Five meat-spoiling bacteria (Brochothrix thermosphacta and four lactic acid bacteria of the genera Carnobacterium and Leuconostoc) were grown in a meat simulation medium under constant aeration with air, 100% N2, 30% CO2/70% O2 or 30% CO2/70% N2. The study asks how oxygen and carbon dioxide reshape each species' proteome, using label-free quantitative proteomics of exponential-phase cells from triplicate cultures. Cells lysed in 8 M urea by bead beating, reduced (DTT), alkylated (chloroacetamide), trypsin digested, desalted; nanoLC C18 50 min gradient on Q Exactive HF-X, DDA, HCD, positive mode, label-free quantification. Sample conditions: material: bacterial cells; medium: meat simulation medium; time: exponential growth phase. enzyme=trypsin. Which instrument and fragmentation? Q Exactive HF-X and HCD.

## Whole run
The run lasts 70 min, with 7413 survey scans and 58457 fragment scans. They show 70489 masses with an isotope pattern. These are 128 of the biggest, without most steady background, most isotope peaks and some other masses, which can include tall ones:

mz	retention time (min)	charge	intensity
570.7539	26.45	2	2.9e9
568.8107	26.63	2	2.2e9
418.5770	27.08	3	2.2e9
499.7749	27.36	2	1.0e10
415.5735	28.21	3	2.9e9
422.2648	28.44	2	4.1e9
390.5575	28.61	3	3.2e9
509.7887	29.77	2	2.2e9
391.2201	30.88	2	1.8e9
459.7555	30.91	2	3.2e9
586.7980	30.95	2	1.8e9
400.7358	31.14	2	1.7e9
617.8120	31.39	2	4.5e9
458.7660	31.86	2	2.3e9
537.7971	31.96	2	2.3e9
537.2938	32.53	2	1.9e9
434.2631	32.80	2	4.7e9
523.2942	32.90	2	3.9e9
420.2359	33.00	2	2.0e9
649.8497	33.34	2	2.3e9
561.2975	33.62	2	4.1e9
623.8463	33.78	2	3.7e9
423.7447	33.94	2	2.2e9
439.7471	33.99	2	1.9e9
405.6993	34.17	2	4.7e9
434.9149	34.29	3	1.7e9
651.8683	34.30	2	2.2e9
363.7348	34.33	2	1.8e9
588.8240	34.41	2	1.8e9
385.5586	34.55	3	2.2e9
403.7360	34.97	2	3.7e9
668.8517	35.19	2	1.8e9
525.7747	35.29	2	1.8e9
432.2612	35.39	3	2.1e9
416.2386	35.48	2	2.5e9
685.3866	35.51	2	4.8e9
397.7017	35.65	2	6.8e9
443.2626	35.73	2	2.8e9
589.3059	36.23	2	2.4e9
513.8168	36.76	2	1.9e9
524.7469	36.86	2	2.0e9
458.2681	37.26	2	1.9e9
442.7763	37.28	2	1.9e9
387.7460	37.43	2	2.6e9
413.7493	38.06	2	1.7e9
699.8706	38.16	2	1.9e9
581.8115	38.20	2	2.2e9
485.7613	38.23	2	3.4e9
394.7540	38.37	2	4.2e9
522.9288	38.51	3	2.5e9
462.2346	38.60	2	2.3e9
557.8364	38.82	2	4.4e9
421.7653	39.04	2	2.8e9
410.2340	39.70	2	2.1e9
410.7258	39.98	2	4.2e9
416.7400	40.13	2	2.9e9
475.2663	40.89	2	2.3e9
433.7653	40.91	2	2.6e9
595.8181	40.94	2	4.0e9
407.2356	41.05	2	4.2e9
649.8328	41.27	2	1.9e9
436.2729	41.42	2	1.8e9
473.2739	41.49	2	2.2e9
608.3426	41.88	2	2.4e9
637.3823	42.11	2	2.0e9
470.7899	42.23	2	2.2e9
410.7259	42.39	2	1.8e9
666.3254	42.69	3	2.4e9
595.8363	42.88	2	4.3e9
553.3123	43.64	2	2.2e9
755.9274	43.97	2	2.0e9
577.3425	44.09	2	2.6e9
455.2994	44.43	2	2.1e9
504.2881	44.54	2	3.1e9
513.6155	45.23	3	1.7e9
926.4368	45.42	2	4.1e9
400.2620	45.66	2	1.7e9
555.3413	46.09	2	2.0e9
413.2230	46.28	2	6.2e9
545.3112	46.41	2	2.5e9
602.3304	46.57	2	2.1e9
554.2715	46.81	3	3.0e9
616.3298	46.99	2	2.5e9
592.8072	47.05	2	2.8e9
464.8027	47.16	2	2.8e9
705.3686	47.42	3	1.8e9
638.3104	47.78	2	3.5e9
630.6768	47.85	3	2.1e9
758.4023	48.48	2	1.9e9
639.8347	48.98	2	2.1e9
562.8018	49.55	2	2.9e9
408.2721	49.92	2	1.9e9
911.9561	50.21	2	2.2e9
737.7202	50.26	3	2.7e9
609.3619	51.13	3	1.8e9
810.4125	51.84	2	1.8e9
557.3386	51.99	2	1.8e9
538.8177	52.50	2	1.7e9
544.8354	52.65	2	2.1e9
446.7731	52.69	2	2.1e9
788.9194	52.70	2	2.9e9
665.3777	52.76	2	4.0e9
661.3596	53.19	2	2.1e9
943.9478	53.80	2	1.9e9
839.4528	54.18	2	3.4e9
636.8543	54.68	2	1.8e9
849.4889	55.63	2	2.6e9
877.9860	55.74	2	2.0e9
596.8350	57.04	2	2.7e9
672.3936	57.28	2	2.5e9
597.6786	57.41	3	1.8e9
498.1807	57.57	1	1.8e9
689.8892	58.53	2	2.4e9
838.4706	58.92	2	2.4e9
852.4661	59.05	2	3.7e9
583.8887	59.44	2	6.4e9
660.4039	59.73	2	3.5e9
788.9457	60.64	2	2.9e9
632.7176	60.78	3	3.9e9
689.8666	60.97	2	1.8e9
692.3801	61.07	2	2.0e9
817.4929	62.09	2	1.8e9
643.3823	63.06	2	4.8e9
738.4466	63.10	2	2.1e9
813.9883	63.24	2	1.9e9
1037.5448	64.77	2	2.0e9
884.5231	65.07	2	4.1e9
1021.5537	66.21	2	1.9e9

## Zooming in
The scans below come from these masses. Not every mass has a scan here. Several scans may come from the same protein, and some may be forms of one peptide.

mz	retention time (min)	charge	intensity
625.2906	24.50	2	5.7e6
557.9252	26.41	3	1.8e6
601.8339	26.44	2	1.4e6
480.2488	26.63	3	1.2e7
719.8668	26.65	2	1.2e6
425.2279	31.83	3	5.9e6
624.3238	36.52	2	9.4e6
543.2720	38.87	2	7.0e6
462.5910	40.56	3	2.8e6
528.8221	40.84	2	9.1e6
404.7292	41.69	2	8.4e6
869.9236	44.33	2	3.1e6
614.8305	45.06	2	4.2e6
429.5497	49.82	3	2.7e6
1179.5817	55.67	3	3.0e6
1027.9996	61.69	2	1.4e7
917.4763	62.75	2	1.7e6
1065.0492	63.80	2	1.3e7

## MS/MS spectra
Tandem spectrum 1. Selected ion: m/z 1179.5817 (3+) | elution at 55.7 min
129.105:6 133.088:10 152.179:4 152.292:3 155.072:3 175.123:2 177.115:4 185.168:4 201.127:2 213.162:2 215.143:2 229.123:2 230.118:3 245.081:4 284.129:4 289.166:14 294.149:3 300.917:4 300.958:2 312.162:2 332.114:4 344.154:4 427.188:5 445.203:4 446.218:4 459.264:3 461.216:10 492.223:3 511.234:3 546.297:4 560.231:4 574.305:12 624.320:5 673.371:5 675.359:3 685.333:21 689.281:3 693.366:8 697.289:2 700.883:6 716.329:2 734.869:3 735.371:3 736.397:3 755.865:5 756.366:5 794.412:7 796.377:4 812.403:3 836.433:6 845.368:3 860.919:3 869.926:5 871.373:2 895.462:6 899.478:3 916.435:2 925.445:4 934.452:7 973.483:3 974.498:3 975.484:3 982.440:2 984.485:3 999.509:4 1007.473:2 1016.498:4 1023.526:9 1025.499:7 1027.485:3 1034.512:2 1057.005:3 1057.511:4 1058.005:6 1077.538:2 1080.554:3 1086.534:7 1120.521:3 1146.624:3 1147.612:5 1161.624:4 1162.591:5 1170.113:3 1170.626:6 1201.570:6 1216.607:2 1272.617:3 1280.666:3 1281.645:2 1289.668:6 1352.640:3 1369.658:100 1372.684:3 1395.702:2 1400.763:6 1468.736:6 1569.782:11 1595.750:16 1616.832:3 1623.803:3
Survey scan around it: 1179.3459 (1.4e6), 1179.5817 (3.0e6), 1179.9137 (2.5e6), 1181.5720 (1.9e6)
Peptide matches:
1. KTTQSFTTQGVTDDIDEVTVPADSYYVLGDNR picked at isotope +1 [99%]
Source protein: Signal peptidase I (lepB, A0A1D2LFR5)
Fragment matches: 175.12 -> y1 | 185.17 -> int VL-28 | 201.13 -> int VT | 213.16 -> int VL | 229.12 -> int DI | 230.12 -> int TQ | 245.08 -> int DE | 284.13 -> int PAD | 289.17 -> y2 | 332.11 -> int TDD | 459.26 -> b4 | 461.22 -> y4 | 546.30 -> b5 | 574.31 -> y5 | 673.37 -> y6 | 675.36 -> b6-18 | 685.33 -> y12^2 | 693.37 -> b6 | 697.29 -> int PADSYY | 734.87 -> y13^2 | 735.37 -> y13^2 13C | 755.87 -> b14^2 | 756.37 -> b14^2 13C | 794.41 -> b7 | 812.40 -> b15^2 | 836.43 -> y7 | 860.92 -> b16-18^2 | 869.93 -> b16^2 | 895.46 -> b8 | 925.45 -> b17-18^2 | 934.45 -> b17^2 | 975.48 -> b18-17^2 | 999.51 -> y8 | 1023.53 -> b9 | 1025.50 -> b19-18^2 | 1034.51 -> b19^2 | 1080.55 -> b10 | 1086.53 -> y9 | 1161.62 -> b11-18 | 1162.59 -> b11-17 | 1201.57 -> y10 | 1216.61 -> b23-18^2 | 1272.62 -> y11 | 1280.67 -> b12 | 1352.64 -> y12-17 | 1369.66 -> y12 | 1395.70 -> b13 | 1468.74 -> y13 | 1569.78 -> y14 | 1623.80 -> b15

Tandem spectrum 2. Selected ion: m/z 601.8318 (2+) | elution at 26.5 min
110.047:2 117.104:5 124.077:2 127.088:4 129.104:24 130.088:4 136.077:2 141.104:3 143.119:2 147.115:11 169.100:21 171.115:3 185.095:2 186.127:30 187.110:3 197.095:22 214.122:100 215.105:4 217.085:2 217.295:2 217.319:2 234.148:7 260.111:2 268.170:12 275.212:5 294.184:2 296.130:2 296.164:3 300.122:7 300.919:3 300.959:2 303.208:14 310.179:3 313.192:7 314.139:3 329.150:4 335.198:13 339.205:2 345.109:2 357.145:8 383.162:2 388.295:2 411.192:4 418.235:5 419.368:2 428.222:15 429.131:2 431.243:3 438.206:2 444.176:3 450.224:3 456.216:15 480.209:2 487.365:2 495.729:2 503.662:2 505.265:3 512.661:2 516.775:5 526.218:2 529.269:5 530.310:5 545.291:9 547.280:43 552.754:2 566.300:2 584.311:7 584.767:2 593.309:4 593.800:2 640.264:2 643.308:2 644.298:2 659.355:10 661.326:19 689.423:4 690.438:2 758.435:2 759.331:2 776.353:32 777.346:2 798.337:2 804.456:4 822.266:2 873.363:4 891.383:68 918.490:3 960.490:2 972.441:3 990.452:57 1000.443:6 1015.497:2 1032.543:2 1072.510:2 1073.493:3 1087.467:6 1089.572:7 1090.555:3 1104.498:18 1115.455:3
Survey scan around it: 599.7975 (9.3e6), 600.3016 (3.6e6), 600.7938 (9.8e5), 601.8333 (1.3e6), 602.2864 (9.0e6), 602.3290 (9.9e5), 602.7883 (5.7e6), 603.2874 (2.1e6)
Peptide matches:
1. IGNNDSDVIKK [90%]
Source protein: DUF853 domain-containing protein (CNY62_00580, A0A291BUX7)
Fragment matches: 129.10 -> y1-18 | 130.09 -> y1-17 | 143.12 -> a2 | 147.12 -> y1 | 171.12 -> b2 | 275.21 -> y2 | 388.30 -> y3 | 487.37 -> y4 | 516.78 -> y9^2 | 545.29 -> y10^2 | 593.31 -> precursor-17^2 | 689.42 -> y6 | 798.34 -> b8-17 | 804.46 -> y7 | 918.49 -> y8 | 1015.50 -> y9-17 | 1032.54 -> y9 | 1089.57 -> y10
Probably mixed in: VNVDDNPDTSK [z=2] - 214.12 -> b2 | 234.15 -> y2 | 313.19 -> b3 | 335.20 -> y3 | 428.22 -> b4 | 450.22 -> y4 | 547.28 -> y5 | 661.33 -> y6 | 776.35 -> y7 | 891.38 -> y8 | 990.45 -> y9 | 1104.50 -> y10

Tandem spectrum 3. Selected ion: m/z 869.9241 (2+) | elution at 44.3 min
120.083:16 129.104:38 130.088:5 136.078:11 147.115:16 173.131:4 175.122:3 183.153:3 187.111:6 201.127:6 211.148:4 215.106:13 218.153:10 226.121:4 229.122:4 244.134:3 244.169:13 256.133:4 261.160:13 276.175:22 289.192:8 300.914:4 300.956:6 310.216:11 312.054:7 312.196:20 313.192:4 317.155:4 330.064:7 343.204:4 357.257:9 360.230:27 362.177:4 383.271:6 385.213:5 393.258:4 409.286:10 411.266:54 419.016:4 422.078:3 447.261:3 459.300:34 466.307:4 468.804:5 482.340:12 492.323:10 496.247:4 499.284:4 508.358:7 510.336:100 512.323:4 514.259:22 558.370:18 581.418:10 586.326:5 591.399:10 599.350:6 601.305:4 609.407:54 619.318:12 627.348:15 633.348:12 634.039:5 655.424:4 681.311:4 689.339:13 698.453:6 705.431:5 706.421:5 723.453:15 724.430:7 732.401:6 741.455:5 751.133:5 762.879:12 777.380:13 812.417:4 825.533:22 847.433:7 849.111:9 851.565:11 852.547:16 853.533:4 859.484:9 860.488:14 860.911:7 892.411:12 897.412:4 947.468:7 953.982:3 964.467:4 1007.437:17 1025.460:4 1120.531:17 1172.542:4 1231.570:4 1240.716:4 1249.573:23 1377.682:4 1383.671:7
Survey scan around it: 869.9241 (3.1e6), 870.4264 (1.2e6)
Peptide matches:
1. DVFKELDDSENSAAAK [99%]
Source protein: DUF853 domain-containing protein (CNY62_00580, A0A291BUX7)
Fragment matches: 120.08 -> immonium F | 129.10 -> y1-18 | 130.09 -> y1-17 | 147.12 -> y1 | 187.11 -> a2 | 201.13 -> y2-17 | 215.11 -> b2 | 218.15 -> y2 | 289.19 -> y3 | 343.20 -> y4-17 | 360.23 -> y4 | 362.18 -> b3 | 447.26 -> y5 | 601.31 -> b5-18 | 619.32 -> b5 | 681.31 -> b12-18^2 | 689.34 -> y13^2 | 732.40 -> b6 | 762.88 -> y14^2 | 777.38 -> y8 | 812.42 -> y15^2 | 847.43 -> b7 | 860.91 -> precursor-18^2 | 892.41 -> y9 | 1007.44 -> y10 | 1120.53 -> y11 | 1231.57 -> y12-18 | 1249.57 -> y12 | 1377.68 -> y13

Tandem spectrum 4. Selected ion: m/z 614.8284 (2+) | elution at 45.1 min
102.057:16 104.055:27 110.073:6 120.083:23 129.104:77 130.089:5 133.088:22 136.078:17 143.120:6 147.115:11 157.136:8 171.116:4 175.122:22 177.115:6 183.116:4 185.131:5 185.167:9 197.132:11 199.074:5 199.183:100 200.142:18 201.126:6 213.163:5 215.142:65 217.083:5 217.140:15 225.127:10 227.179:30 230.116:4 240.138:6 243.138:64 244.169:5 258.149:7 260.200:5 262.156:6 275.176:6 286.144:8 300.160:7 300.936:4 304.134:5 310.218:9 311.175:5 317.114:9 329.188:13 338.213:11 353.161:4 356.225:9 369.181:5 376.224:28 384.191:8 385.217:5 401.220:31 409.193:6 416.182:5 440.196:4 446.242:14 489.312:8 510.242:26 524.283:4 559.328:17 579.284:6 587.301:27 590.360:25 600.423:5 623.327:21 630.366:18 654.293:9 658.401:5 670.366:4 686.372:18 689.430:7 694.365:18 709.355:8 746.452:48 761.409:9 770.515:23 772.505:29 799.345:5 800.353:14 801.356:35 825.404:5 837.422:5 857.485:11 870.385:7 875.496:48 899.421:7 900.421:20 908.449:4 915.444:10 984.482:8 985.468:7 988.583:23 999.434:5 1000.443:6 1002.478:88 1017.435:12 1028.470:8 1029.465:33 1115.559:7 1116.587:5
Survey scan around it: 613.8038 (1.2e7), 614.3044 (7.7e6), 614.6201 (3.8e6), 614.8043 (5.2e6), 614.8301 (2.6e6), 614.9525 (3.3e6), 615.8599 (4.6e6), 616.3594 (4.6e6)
Peptide matches:
1. IISNDVWPER [99%]
Source protein: DUF853 domain-containing protein (CNY62_00580, A0A291BUX7)
Fragment matches: 102.06 -> immonium E | 175.12 -> y1 | 199.18 -> a2 | 227.18 -> b2 | 317.11 -> int SND | 384.19 -> y3-17 | 401.22 -> y3 | 416.18 -> int SNDV | 587.30 -> y4 | 686.37 -> y5 | 915.44 -> y7 | 1002.48 -> y8 | 1115.56 -> y9
Probably mixed in: SAGHSVDFSEMALTM[Oxidation]SR [z=3] - 262.16 -> y2 | 353.16 -> b4 | 409.19 -> y3 | 440.20 -> b5 | 510.24 -> y4 | 623.33 -> y5 | 654.29 -> b7 | 694.37 -> y6 | 825.40 -> y7

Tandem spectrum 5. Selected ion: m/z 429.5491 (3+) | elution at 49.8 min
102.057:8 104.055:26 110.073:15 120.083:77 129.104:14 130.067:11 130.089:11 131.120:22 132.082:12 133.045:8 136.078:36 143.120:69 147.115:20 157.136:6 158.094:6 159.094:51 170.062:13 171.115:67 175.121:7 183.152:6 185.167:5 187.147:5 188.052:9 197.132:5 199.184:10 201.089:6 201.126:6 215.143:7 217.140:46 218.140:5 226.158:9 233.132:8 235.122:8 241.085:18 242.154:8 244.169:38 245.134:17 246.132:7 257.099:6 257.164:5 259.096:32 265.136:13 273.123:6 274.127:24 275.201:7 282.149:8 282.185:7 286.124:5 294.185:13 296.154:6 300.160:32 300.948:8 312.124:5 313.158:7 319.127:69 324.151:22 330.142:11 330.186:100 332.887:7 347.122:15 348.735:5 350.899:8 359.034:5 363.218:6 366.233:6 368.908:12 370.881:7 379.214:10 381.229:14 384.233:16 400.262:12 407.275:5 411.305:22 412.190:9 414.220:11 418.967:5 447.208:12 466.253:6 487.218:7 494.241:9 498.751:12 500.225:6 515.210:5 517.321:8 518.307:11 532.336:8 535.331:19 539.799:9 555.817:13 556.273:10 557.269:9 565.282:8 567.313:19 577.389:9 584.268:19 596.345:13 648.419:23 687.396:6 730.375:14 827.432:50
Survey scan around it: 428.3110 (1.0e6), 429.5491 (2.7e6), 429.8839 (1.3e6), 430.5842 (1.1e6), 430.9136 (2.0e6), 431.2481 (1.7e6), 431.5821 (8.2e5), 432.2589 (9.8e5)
Peptide matches:
1. IC[Carbamidomethyl]WPYWHPK [99%]
Source protein: DUF853 domain-containing protein (CNY62_00580, A0A291BUX7)
Fragment matches: 110.07 -> immonium H | 129.10 -> y1-18 | 130.09 -> y1-17 | 133.05 -> immonium C(cam) | 136.08 -> immonium Y | 147.12 -> y1 | 159.09 -> immonium W | 226.16 -> y2-18 | 244.17 -> y2 | 246.13 -> a2 | 274.13 -> b2 | 363.22 -> y3-18 | 381.23 -> y3 | 414.22 -> y6^2 | 498.75 -> y7-17^2 | 557.27 -> b4 | 567.31 -> y4 | 730.38 -> y5 | 827.43 -> y6

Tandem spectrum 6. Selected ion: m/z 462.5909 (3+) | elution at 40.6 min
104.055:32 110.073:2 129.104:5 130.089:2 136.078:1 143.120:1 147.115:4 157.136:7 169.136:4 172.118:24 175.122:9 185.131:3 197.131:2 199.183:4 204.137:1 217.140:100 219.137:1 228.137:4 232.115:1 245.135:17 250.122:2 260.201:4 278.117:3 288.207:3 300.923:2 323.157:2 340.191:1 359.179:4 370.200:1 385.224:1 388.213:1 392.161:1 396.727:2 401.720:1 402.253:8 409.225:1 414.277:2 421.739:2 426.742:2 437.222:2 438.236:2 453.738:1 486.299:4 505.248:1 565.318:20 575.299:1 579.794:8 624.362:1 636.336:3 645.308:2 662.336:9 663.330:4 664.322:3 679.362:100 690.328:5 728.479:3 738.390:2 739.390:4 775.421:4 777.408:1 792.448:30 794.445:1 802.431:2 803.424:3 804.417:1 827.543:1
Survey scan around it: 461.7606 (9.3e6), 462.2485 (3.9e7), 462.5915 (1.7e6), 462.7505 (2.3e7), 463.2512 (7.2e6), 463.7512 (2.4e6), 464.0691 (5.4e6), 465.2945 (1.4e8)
Peptide matches:
1. IISNDVWPERR picked at isotope +1 [40%]
Source protein: DUF853 domain-containing protein (CNY62_00580, A0A291BUX7), if the peptide is right
Fragment matches: 175.12 -> y1 | 199.18 -> a2 | 421.74 -> y6^2 | 579.79 -> y9^2 | 636.34 -> y10^2

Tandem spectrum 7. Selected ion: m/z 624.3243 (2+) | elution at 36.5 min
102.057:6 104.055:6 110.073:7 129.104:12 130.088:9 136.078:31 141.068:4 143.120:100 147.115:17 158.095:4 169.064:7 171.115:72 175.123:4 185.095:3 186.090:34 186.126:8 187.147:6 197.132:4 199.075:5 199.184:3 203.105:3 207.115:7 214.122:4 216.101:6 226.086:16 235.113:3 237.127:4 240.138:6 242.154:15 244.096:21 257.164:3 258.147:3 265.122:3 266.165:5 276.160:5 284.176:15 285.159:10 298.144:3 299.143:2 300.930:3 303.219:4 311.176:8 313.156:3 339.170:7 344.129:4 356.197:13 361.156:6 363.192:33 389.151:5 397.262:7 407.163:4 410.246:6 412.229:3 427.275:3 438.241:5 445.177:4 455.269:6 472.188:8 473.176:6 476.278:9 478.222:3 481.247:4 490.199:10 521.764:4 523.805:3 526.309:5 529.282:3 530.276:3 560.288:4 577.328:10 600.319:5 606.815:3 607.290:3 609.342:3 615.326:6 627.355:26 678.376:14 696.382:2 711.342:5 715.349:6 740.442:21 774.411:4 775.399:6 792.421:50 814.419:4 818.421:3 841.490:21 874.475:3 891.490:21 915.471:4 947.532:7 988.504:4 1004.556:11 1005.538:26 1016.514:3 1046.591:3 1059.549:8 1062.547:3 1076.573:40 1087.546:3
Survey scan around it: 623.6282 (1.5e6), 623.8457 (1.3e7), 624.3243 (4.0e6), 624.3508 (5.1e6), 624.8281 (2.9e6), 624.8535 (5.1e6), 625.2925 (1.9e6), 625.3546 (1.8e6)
Peptide matches:
1. ENYTITELHK [99%]
Source protein: DUF853 domain-containing protein (CNY62_00580, A0A291BUX7)
Fragment matches: 102.06 -> a1 | 110.07 -> immonium H | 129.10 -> y1-18 | 130.09 -> y1-17 | 136.08 -> immonium Y | 147.12 -> y1 | 216.10 -> a2 | 226.09 -> b2-18 | 244.10 -> b2 | 266.17 -> y2-18 | 284.18 -> y2 | 389.15 -> b3-18 | 397.26 -> y3 | 407.16 -> b3 | 481.25 -> int TELH | 490.20 -> b4-18 | 526.31 -> y4 | 609.34 -> y5-18 | 615.33 -> precursor-18^2 | 627.36 -> y5 | 740.44 -> y6 | 841.49 -> y7 | 1004.56 -> y8
Probably mixed in: AVANVNTTISEK [z=2] - 171.12 -> b2 | 242.15 -> b3 | 276.16 -> y2 | 356.20 -> b4 | 363.19 -> y3 | 455.27 -> b5 | 476.28 -> y4 | 577.33 -> y5 | 678.38 -> y6 | 792.42 -> y7 | 891.49 -> y8 | 1005.54 -> y9 | 1076.57 -> y10

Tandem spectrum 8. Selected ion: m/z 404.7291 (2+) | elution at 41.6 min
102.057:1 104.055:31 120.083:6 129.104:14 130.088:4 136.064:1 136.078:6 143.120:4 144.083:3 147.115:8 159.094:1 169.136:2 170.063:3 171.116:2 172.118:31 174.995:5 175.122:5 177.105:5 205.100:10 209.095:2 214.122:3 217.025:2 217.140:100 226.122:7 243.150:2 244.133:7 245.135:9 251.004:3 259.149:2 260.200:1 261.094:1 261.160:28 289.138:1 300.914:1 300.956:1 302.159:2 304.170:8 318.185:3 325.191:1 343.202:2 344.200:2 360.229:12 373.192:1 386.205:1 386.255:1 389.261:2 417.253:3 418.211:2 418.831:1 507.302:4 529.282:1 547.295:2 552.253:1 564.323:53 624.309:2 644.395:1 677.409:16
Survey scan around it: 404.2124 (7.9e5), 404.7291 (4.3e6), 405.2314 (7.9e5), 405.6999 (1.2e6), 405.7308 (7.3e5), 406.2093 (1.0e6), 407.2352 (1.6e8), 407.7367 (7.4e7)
Peptide matches:
1. MIGFVNK [99%]
Source protein: Signal peptidase I (lepB, A0A1D2LFR5)
Fragment matches: 104.06 -> immonium M | 120.08 -> immonium F | 129.10 -> y1-18 | 130.09 -> y1-17 | 143.12 -> int IG-28 | 147.12 -> y1 | 171.12 -> int IG | 177.11 -> int GF-28 | 205.10 -> int GF | 214.12 -> int VN | 217.14 -> a2 | 243.15 -> y2-18 | 244.13 -> y2-17 | 245.14 -> b2 | 261.16 -> y2 | 302.16 -> b3 | 304.17 -> int GFV | 318.19 -> int IGF | 343.20 -> y3-17 | 360.23 -> y3 | 417.25 -> int IGFV | 507.30 -> y4 | 547.30 -> y5-17 | 564.32 -> y5 | 677.41 -> y6

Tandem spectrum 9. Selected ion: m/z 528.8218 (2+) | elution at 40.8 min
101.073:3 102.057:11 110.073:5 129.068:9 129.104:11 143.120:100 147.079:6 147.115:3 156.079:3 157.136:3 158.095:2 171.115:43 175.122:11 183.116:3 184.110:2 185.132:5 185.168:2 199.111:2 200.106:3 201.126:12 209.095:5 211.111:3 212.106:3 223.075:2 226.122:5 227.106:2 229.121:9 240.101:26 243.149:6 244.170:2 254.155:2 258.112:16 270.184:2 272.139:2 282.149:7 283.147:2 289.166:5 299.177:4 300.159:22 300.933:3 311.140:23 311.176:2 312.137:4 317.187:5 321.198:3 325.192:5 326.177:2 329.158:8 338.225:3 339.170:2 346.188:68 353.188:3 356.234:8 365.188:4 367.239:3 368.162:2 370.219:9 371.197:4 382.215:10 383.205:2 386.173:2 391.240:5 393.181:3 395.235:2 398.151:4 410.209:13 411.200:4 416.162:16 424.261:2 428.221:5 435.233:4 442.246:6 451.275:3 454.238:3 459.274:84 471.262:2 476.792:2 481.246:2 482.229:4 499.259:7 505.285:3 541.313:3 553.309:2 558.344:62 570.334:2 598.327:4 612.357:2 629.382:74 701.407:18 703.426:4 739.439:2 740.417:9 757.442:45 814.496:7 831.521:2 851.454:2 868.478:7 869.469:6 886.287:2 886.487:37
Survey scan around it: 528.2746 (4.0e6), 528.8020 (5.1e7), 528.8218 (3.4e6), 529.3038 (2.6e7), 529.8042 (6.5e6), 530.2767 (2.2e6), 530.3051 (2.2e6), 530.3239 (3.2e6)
Peptide matches:
1. NKLPVNPFK [35%]
Source protein: DUF853 domain-containing protein (CNY62_00580, A0A291BUX7), if the peptide is right
Fragment matches: 129.10 -> y1-18 | 147.12 -> y1 | 226.12 -> b2-17 | 243.15 -> b2 | 325.19 -> b6-17^2 | 338.23 -> b3-18 | 356.23 -> b3 | 391.24 -> y3 | 505.29 -> y4 | 701.41 -> y6 | 814.50 -> y7
Probably mixed in: GIEQAVIGNR [z=2] - 171.12 -> b2 | 175.12 -> y1 | 289.17 -> y2 | 300.16 -> b3 | 346.19 -> y3 | 428.22 -> b4 | 459.27 -> y4 | 499.26 -> b5 | 558.34 -> y5 | 598.33 -> b6 | 629.38 -> y6 | 757.44 -> y7 | 886.49 -> y8

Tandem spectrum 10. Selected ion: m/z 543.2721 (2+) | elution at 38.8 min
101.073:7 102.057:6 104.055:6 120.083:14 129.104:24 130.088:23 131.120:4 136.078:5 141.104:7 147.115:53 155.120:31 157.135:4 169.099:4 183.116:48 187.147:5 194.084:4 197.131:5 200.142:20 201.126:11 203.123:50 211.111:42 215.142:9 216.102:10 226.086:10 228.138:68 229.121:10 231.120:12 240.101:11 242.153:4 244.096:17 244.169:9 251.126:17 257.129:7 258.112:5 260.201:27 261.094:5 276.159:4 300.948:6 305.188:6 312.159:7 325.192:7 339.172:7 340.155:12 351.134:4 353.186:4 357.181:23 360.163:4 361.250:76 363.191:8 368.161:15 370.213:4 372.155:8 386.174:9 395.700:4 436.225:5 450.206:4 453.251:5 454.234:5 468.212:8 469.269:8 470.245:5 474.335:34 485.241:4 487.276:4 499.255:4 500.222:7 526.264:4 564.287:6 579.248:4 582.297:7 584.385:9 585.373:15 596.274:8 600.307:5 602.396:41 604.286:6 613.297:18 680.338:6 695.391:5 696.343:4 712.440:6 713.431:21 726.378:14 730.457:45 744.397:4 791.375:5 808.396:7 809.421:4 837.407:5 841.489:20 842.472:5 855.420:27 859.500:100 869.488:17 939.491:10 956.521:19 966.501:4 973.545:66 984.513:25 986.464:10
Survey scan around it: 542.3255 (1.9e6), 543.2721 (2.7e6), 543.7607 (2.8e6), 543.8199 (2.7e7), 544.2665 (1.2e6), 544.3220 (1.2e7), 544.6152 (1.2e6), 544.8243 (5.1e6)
Peptide matches:
1. VMELSYSEK [99%]
Source protein: DUF853 domain-containing protein (CNY62_00580, A0A291BUX7)
Fragment matches: 102.06 -> immonium E | 104.06 -> immonium M | 129.10 -> y1-18 | 130.09 -> y1-17 | 136.08 -> immonium Y | 147.12 -> y1 | 203.12 -> a2 | 231.12 -> b2 | 276.16 -> y2 | 360.16 -> b3 | 363.19 -> y3 | 526.26 -> y4 | 613.30 -> y5 | 726.38 -> y6 | 837.41 -> y7-18 | 855.42 -> y7 | 986.46 -> y8
Probably mixed in: LNEQQITLK [z=2] - 228.14 -> b2 | 260.20 -> y2 | 357.18 -> b3 | 361.25 -> y3 | 474.34 -> y4 | 485.24 -> b4 | 602.40 -> y5 | 730.46 -> y6 | 859.50 -> y7 | 973.55 -> y8

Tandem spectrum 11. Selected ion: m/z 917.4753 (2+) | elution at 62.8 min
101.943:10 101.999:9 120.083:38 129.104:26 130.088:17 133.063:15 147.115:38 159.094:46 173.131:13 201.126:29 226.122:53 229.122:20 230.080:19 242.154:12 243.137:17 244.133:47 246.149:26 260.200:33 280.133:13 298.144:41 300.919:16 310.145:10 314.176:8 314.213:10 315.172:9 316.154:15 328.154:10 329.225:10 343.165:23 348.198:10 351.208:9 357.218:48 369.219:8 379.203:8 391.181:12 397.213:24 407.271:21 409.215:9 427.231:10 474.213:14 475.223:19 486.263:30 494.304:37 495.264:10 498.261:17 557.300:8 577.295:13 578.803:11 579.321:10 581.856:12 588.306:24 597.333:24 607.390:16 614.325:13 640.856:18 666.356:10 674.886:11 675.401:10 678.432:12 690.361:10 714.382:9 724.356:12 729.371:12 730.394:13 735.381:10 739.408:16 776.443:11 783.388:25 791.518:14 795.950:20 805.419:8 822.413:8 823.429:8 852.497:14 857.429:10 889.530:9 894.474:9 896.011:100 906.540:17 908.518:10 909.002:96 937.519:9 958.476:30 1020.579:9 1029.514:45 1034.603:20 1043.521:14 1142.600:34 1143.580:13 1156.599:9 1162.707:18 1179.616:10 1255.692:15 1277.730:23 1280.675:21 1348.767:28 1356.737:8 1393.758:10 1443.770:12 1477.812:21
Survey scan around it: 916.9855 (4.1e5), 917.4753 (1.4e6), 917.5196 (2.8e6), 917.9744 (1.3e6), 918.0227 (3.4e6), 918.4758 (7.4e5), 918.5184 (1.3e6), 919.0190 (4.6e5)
Peptide matches:
1. FGWSTLLATQSFSNFK [99%]
Source protein: DUF853 domain-containing protein (CNY62_00580, A0A291BUX7)
Fragment matches: 120.08 -> immonium F | 129.10 -> y1-18 | 130.09 -> y1-17 | 147.12 -> y1 | 159.09 -> immonium W | 391.18 -> b3 | 495.26 -> y4 | 729.37 -> y6 | 857.43 -> y7 | 958.48 -> y8 | 1029.51 -> y9 | 1142.60 -> y10 | 1255.69 -> y11 | 1356.74 -> y12 | 1443.77 -> y13
Probably mixed in: GALAELTNQFDSNLTIK [z=2] - 242.15 -> b3 | 260.20 -> y2 | 937.52 -> y8 | 1179.62 -> y10 | 1280.68 -> y11 | 1393.76 -> y12

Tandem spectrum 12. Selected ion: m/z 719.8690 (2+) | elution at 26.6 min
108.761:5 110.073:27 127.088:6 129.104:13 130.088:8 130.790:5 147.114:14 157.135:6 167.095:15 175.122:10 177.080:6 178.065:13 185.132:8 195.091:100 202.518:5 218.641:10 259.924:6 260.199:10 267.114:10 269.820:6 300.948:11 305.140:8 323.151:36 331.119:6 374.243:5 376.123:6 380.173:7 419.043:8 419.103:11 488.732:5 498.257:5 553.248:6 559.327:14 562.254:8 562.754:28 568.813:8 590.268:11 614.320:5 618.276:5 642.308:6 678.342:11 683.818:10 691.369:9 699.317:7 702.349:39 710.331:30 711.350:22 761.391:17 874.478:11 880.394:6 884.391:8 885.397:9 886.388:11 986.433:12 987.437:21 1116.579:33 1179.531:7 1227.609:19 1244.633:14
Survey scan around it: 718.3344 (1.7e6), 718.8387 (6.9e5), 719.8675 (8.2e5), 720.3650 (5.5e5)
Peptide matches:
1. GHQGGQLSDANNIK [99%]
Source protein: DUF853 domain-containing protein (CNY62_00580, A0A291BUX7)
Fragment matches: 110.07 -> immonium H | 129.10 -> y1-18 | 130.09 -> y1-17 | 147.11 -> y1 | 167.10 -> a2 | 177.08 -> b2-18 | 195.09 -> b2 | 260.20 -> y2 | 305.14 -> b3-18 | 323.15 -> b3 | 374.24 -> y3 | 380.17 -> b4 | 559.33 -> y5 | 590.27 -> b12^2 | 614.32 -> y12-17^2 | 678.34 -> b7 | 711.35 -> precursor-17^2 | 761.39 -> y7 | 874.48 -> y8 | 880.39 -> b9 | 1116.58 -> y11 | 1179.53 -> b12 | 1227.61 -> y12-17 | 1244.63 -> y12

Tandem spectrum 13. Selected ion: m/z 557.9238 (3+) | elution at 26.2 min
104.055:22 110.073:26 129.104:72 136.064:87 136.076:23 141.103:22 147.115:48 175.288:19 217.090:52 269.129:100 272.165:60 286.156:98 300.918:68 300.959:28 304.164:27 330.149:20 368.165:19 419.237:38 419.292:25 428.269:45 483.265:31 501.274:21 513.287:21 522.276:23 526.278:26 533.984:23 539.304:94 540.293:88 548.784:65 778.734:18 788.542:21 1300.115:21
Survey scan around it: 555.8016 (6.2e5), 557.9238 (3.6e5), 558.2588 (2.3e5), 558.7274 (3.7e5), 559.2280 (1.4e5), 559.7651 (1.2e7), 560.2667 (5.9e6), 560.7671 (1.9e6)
Peptide matches: no reliable match

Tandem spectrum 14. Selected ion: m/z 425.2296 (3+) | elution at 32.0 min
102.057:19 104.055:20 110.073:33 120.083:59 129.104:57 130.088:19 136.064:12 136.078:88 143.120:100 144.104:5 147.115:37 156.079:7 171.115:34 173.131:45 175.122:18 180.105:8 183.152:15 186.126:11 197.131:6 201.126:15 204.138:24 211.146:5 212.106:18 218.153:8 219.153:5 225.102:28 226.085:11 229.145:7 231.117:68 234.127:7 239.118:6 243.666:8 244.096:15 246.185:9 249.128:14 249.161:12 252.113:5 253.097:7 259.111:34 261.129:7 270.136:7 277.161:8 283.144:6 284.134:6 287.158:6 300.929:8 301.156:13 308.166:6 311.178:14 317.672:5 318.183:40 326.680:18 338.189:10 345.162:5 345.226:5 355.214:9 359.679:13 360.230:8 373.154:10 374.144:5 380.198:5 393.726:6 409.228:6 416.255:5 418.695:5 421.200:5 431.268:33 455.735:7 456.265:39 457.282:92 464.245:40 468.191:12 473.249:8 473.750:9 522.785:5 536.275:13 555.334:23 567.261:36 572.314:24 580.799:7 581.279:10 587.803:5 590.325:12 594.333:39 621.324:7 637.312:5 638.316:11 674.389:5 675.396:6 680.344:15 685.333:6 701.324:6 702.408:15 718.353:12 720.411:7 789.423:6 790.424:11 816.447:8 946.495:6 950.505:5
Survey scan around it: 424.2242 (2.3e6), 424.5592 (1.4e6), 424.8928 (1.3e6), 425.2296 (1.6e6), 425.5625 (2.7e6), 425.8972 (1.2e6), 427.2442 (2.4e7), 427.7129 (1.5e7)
Peptide matches:
1. VSHNELYINGK [99%]
Source protein: Signal peptidase I (lepB, A0A1D2LFR5)
Fragment matches: 102.06 -> immonium E | 110.07 -> immonium H | 129.10 -> y1-18 | 130.09 -> y1-17 | 136.08 -> immonium Y | 147.12 -> y1 | 186.13 -> y2-18 | 204.14 -> y2 | 284.13 -> b5^2 | 301.16 -> y3-17 | 318.18 -> y3 | 431.27 -> y4 | 468.19 -> int SHNE | 567.26 -> b5 | 587.80 -> y10^2 | 594.33 -> y5 | 680.34 -> b6 | 950.51 -> y8

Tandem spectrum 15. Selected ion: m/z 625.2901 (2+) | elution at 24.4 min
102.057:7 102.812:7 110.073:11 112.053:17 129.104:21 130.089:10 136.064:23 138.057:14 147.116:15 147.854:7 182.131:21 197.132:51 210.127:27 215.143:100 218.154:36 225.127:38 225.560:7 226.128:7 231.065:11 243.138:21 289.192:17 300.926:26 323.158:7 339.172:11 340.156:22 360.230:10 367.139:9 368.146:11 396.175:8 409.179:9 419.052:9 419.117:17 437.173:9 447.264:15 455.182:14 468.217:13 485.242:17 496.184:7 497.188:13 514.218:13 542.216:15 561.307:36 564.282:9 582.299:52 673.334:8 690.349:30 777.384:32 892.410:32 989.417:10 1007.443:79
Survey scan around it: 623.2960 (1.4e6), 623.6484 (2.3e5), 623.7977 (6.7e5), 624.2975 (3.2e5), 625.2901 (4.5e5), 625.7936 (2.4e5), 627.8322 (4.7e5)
Compared with scan 3, this peptide measures about 489.27 Da lighter. The peaks in common include that scan's y1, y2, y3, y4, y5, y8, y9 and y10. Moved by the same mass: scan 3's b6 to 243.14 (b2 here).
Peptide matches:
1. ELDDSENSAAAK [99%]
Source protein: DUF853 domain-containing protein (CNY62_00580, A0A291BUX7)
Fragment matches: 102.06 -> a1 | 129.10 -> y1-18 | 130.09 -> y1-17 | 147.12 -> y1 | 215.14 -> a2 | 218.15 -> y2 | 225.13 -> b2-18 | 231.07 -> int DD | 243.14 -> b2 | 289.19 -> y3 | 340.16 -> b3-18 | 360.23 -> y4 | 447.26 -> y5 | 455.18 -> b4-18 | 542.22 -> b5-18 | 561.31 -> y6 | 690.35 -> y7 | 777.38 -> y8 | 892.41 -> y9 | 1007.44 -> y10

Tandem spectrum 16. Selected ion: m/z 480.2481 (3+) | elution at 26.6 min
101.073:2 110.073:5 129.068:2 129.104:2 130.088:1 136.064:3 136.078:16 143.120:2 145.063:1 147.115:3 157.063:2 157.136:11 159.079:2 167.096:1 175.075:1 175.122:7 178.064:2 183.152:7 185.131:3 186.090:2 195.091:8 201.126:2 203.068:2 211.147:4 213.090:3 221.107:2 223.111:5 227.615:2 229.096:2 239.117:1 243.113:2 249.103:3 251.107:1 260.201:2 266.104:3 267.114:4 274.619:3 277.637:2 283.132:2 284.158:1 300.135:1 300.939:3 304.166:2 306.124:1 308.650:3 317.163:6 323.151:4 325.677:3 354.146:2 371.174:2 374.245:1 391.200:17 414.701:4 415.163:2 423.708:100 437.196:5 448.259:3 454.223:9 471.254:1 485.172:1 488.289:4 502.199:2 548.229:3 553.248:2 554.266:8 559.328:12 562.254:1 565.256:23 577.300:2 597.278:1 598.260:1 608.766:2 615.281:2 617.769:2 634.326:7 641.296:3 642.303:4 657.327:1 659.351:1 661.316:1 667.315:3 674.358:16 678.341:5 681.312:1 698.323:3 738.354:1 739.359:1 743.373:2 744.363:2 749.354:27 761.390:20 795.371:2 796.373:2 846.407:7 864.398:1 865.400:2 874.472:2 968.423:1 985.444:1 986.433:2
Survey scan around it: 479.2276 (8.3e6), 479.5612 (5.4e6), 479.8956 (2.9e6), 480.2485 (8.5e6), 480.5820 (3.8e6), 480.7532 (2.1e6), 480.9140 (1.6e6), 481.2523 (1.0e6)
The same neutral mass as scan 12, at another charge and at about the same time. The peaks in common include scan 12's b3, b7, y1, y2, y3, y5, y7 and y8.
Peptide matches:
1. GHQGGQLSDANNIK [99%]
Source protein: DUF853 domain-containing protein (CNY62_00580, A0A291BUX7)
Fragment matches: 101.07 -> immonium Q | 110.07 -> immonium H | 129.10 -> y1-18 | 130.09 -> y1-17 | 147.12 -> y1 | 167.10 -> a2 | 195.09 -> b2 | 243.11 -> int QGG | 260.20 -> y2 | 274.62 -> b6-17^2 | 283.13 -> b6^2 | 300.14 -> int ANN | 306.12 -> b3-17 | 323.15 -> b3 | 371.17 -> int QGGQ | 374.25 -> y3 | 415.16 -> int DANN | 437.20 -> b5 | 488.29 -> y4 | 548.23 -> b6-17 | 559.33 -> y5 | 565.26 -> b6 | 657.33 -> y6-17 | 661.32 -> b7-17 | 674.36 -> y6 | 678.34 -> b7 | 743.37 -> y7-18 | 744.36 -> y7-17 | 761.39 -> y7 | 874.47 -> y8
Probably mixed in: ALEHTDAGSYSER [z=3] - 175.12 -> y1 | 185.13 -> b2 | 304.17 -> y2 | 391.20 -> y3 | 554.27 -> y4 | 641.30 -> y5 | 667.32 -> b6 | 698.32 -> y6 | 738.35 -> b7 | 795.37 -> b8

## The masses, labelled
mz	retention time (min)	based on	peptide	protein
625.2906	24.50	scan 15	ELDDSENSAAAK	DUF853 domain-containing protein (A0A291BUX7)
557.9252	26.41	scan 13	no label	-
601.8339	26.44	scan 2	IGNNDSDVIKK	DUF853 domain-containing protein (A0A291BUX7)
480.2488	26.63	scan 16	GHQGGQLSDANNIK	DUF853 domain-containing protein (A0A291BUX7)
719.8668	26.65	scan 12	GHQGGQLSDANNIK	DUF853 domain-containing protein (A0A291BUX7)
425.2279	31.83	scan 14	VSHNELYINGK	lepB
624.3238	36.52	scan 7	ENYTITELHK	DUF853 domain-containing protein (A0A291BUX7)
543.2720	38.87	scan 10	VMELSYSEK	DUF853 domain-containing protein (A0A291BUX7)
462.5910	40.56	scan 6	IISNDVWPERR picked at isotope +1 (only a guess)	DUF853 domain-containing protein (A0A291BUX7), if the peptide is right
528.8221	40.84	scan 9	NKLPVNPFK (only a guess)	DUF853 domain-containing protein (A0A291BUX7), if the peptide is right
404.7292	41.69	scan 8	MIGFVNK	lepB
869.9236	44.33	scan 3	DVFKELDDSENSAAAK	DUF853 domain-containing protein (A0A291BUX7)
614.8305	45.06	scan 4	IISNDVWPER	DUF853 domain-containing protein (A0A291BUX7)
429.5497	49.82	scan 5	IC[Carbamidomethyl]WPYWHPK	DUF853 domain-containing protein (A0A291BUX7)
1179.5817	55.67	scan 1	KTTQSFTTQGVTDDIDEVTVPADSYYVLGDNR picked at isotope +1	lepB
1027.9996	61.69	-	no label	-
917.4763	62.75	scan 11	FGWSTLLATQSFSNFK	DUF853 domain-containing protein (A0A291BUX7)
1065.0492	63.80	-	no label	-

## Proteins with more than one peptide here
- Scans 1, 8 and 14: 3 peptides of Signal peptidase I (lepB, A0A1D2LFR5). These scans cover residues 85-127 and 135-141 of its 156 residues.
- Scans 2, 3, 4, 5, 7, 10, 11, 12, 15 and 16: 9 peptides of DUF853 domain-containing protein (CNY62_00580, A0A291BUX7). These scans cover residues 1154-1164, 1207-1216, 1218-1227, 1267-1275, 1311-1324, 1382-1390, 1517-1532 and 1629-1644 of its 1723 residues. Scans 6 and 9 may belong here too.